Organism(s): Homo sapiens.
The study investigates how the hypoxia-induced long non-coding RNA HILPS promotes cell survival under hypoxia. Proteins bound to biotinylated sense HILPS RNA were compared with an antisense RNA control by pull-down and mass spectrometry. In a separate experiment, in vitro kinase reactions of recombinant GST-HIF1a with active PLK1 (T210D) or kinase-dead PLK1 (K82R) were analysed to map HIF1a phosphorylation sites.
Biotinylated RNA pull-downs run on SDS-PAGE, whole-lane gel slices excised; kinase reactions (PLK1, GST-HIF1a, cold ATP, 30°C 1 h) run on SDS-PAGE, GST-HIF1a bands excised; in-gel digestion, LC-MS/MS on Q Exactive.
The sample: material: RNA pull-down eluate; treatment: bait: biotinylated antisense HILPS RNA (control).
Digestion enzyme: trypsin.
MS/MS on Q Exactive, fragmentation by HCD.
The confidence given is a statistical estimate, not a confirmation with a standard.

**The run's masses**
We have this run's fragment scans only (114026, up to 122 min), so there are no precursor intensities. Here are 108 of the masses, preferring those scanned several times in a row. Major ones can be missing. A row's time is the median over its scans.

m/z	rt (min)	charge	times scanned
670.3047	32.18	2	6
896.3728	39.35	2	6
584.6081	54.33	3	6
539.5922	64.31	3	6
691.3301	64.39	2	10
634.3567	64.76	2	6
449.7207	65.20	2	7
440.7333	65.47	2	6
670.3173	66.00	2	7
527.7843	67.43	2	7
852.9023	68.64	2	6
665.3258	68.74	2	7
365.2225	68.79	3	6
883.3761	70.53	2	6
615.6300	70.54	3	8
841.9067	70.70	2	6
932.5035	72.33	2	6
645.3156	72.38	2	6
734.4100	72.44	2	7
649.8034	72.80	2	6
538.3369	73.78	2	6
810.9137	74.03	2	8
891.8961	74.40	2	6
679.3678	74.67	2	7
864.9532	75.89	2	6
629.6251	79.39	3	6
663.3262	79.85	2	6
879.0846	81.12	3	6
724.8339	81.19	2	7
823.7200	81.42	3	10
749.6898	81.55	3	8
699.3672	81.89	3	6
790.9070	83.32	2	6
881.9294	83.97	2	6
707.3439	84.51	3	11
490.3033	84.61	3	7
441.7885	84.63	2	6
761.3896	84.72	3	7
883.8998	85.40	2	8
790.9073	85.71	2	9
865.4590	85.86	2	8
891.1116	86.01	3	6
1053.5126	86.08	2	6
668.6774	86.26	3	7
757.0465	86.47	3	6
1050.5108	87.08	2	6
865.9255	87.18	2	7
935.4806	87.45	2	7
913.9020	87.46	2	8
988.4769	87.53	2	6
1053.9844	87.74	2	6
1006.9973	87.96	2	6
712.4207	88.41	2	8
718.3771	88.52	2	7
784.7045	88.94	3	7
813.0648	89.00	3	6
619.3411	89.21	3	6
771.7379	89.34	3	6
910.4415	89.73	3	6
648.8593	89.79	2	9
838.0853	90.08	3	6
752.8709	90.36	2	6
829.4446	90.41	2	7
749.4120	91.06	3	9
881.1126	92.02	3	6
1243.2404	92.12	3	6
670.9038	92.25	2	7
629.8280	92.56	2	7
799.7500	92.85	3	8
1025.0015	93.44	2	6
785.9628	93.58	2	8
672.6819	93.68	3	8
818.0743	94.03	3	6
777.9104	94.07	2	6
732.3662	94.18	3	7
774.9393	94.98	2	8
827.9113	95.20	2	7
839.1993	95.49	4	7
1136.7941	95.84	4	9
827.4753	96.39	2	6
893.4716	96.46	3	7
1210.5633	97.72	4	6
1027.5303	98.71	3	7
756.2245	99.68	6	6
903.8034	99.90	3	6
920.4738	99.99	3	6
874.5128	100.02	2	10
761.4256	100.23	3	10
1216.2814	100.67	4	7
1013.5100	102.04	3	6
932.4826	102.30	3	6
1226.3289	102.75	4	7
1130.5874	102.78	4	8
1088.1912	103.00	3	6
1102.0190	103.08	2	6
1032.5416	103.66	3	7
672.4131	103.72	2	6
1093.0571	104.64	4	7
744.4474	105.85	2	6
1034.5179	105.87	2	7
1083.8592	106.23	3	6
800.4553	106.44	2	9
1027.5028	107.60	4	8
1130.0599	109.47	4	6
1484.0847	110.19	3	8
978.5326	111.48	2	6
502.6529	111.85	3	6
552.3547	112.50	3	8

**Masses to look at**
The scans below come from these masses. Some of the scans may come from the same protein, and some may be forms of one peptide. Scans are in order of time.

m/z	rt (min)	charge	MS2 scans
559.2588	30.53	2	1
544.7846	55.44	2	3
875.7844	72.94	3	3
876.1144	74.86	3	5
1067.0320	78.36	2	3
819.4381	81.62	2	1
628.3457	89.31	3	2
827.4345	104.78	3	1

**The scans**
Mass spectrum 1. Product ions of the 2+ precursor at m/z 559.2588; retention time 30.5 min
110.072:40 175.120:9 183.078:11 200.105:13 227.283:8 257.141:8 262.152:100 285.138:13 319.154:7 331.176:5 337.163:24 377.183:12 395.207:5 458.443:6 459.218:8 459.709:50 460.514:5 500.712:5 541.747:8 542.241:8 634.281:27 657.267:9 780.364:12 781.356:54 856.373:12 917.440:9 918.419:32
Assignment: AQHFQEN(deam)SR
Probability correct: 0.99
Fragment assignments: 110.07: Imm-H, 175.12: y1, 183.08: b2-NH3, 200.11: b2, 257.14: int(HF-CO), 262.15: y2, 285.14: int(HF), 319.15: b3-H2O, 337.16: b3, 377.18: y3, 459.71: y7 2+, 542.24: int(HFQE), 634.28: y5, 781.36: y6, 856.37: b7, 918.42: y7

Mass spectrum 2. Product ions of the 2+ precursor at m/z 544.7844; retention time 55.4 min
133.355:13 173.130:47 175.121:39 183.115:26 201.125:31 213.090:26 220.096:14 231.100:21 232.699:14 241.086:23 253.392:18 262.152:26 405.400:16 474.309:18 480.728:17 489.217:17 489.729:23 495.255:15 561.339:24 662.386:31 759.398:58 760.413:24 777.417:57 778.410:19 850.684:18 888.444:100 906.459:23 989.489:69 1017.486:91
Assignment: VTED(-h2o)TSSVLR
Probability correct: 0.60
Other candidates: VTE(-h2o)DTSSVLR, probability 0.20; VT(-h2o)EDTSSVLR, probability 0.05
Fragment assignments (top candidate): 173.13: a2, 175.12: y1, 183.12: b2-H2O, 201.13: b2, 231.10: int(TE), 474.31: y4, 495.26: y9 2+, 561.34: y5, 662.39: y6, 759.40: y7, 888.44: y8, 989.49: y9

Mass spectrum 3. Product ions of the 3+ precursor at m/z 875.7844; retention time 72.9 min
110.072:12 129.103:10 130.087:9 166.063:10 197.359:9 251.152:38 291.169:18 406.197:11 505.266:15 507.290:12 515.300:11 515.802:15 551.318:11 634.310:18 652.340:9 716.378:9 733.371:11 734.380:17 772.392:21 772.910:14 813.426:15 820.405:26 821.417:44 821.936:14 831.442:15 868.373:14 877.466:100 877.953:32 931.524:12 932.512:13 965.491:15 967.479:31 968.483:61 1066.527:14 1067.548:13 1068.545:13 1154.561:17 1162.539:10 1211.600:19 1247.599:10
Assignment: LHDKVHTVVASNNGSVFSVEVDGSK
Probability correct: 0.90
Fragment assignments: 110.07: Imm-H, 129.10: y1-H2O, 130.09: y1-NH3, 251.15: b2, 291.17: y3, 406.20: y4, 505.27: y5, 515.30: b9 2+, 634.31: y6, 820.41: y8, 967.48: y9

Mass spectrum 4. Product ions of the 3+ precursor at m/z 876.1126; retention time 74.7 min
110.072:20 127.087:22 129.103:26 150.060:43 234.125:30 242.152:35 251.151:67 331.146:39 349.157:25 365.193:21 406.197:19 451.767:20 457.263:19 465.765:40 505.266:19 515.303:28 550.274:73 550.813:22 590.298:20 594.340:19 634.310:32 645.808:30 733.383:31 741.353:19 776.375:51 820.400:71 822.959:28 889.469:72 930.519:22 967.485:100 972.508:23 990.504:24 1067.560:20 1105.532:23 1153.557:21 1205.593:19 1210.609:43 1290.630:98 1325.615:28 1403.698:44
Against scan 3, this peptide measures about 0.98 Da heavier. Recurring here: that scan's b2, b9 2+, y4, y5, y6, y8 and y9.
Assignment: LHDKVHTVVASNN(deam)GSVFSVEVDGSK
Probability correct: 0.95
Fragment assignments: 110.07: Imm-H, 129.10: y1-H2O, 251.15: b2, 406.20: y4, 465.77: b8 2+, 505.27: y5, 515.30: b9 2+, 550.81: b10 2+, 594.34: b11 2+, 634.31: y6, 733.38: y7, 820.40: y8, 930.52: b8, 967.49: y9, 1153.56: y11, 1210.61: y12, 1325.62: y13

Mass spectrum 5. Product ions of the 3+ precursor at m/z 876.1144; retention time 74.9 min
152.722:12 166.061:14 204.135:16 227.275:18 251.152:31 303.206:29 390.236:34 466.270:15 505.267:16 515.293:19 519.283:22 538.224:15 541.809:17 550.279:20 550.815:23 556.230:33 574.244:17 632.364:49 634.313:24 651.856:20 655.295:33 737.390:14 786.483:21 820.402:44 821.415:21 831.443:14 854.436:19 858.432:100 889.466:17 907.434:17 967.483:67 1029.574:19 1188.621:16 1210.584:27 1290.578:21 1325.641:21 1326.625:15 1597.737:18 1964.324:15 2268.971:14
The same precursor as scan 4 and at about the same time. The peaks in common include scan 4's b9 2+, b10 2+, y5, y6, y8, y9, y12 and y13.
Assignment: LHDKVHTVVASNN(deam)GSVFSVEVDGSK
Probability correct: 0.75
Other candidates: LHDKVHTVVASN(deam)NGSVFSVEVDGSK, probability 0.15
Fragment assignments (top candidate): 251.15: b2, 505.27: y5, 515.29: b9 2+, 541.81: b10-H2O 2+, 550.82: b10 2+, 634.31: y6, 737.39: b14 2+, 820.40: y8, 821.42: b16-H2O 2+, 831.44: b7, 967.48: y9, 1029.57: b9, 1210.58: y12, 1325.64: y13, 1597.74: y16

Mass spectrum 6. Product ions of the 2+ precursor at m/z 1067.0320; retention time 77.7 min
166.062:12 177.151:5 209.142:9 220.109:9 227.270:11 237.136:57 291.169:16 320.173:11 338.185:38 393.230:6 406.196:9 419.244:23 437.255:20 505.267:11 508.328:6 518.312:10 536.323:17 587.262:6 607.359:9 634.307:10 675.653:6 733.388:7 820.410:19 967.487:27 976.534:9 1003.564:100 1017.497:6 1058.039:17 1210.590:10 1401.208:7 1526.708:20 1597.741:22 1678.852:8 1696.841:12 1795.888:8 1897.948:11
Compared with scan 4, this peptide measures about 493.27 Da lighter. Shared peaks include that scan's y4, y5, y6, y7, y8, y9 and y12. Shifted by that mass: scan 4's b8 to 437.26 (b4 here).
Assignment: VHTVVASNN(deam)GSVFSVEVDGSK
Probability correct: 0.85
Other candidates: VHTVVASN(deam)NGSVFSVEVDGSK, probability 0.15
Fragment assignments (top candidate): 209.14: a2, 237.14: b2, 291.17: y3, 320.17: b3-H2O, 338.19: b3, 406.20: y4, 419.24: b4-H2O, 437.26: b4, 505.27: y5, 508.33: a5, 518.31: b5-H2O, 536.32: b5, 607.36: b6, 634.31: y6, 733.39: y7, 820.41: y8, 967.49: y9, 1017.50: y20 2+, 1058.04: prec-H2O 2+, 1210.59: y12, 1526.71: y15, 1597.74: y16, 1795.89: y18

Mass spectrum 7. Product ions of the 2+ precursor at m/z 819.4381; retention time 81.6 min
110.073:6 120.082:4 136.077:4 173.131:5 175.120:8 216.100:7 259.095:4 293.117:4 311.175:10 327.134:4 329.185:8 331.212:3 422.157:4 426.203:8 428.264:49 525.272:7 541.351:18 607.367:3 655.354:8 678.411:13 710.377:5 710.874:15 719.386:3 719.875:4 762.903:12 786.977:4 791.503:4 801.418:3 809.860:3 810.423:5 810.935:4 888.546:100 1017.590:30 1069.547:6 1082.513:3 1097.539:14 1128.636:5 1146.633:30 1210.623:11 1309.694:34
Assignment: LSQYQ(deam)EPLHLPGVR
Probability correct: 0.99
Fragment assignments: 110.07: Imm-H, 136.08: Imm-Y, 173.13: a2, 175.12: y1, 216.10: int(SQ), 259.10: int(Q(deam)E), 293.12: int(YQ(deam)), 311.18: b3-H2O, 329.19: b3, 331.21: y3, 422.16: int(YQ(deam)E), 428.26: y4, 541.35: y5, 655.35: y11 2+, 678.41: y6, 710.38: y12-H2O 2+, 710.87: y12-NH3 2+, 719.39: y12 2+, 762.90: y13 2+, 791.50: y7, 810.94: prec-NH3 2+, 888.55: y8, 1017.59: y9, 1069.55: a9, 1097.54: b9, 1128.64: y10-H2O, 1146.63: y10, 1210.62: b10, 1309.69: y11

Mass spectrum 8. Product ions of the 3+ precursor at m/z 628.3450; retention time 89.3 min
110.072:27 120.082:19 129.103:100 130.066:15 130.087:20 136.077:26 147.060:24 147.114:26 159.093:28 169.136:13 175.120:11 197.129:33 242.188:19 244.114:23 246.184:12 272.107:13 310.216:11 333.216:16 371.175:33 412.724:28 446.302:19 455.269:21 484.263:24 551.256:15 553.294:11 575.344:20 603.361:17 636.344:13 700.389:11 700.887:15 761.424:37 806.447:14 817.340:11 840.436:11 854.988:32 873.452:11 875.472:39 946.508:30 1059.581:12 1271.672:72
Assignment: (carb)-MPVIKPDIANWELSVK
Probability correct: 0.85
Fragment assignments: 129.10: y1-H2O, 130.09: y1-NH3, 147.06: a1, 147.11: y1, 159.09: Imm-W, 169.14: int(PV-CO), 197.13: int(PV), 242.19: int(IK), 244.11: a2, 246.18: y2, 272.11: b2, 310.22: int(PVI), 333.22: y3, 371.18: b3, 412.72: b7 2+, 446.30: y4, 484.26: b4, 553.29: b10-NH3 2+, 575.34: y5, 636.34: y11 2+, 700.39: y12 2+, 700.89: y12 2+ iso1, 761.42: y6, 854.99: y15 2+, 875.47: y7, 946.51: y8, 1059.58: y9, 1271.67: y11

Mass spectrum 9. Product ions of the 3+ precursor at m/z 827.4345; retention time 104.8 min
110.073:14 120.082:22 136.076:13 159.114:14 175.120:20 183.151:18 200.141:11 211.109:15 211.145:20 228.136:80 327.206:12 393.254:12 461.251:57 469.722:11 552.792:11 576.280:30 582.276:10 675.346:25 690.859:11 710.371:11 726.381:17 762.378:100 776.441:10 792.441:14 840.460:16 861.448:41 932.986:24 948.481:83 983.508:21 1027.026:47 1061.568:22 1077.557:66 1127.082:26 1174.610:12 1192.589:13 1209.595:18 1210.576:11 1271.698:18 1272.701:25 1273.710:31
Assignment: not identified

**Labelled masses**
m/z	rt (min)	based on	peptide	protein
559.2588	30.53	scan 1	AQHFQEN(deam)SR	PCCA
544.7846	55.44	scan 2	VTED(-h2o)TSSVLR (site uncertain)	PCCA
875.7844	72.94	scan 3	LHDKVHTVVASNNGSVFSVEVDGSK	PCCA
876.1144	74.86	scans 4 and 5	LHDKVHTVVASNN(deam)GSVFSVEVDGSK	PCCA
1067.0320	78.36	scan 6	VHTVVASNN(deam)GSVFSVEVDGSK (site uncertain)	PCCA
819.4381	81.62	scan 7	LSQYQ(deam)EPLHLPGVR	PCCA
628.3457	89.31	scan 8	(carb)-MPVIKPDIANWELSVK	PCCA
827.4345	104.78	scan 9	unknown	-

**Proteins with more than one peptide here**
- Scans 1, 2, 3, 4, 5, 6, 7 and 8: 6 peptides of Propionyl-CoA carboxylase alpha chain, mitochondrial (PCCA, P05165). These scans cover residues 417-430, 540-589 and 654-663 of its 728 residues.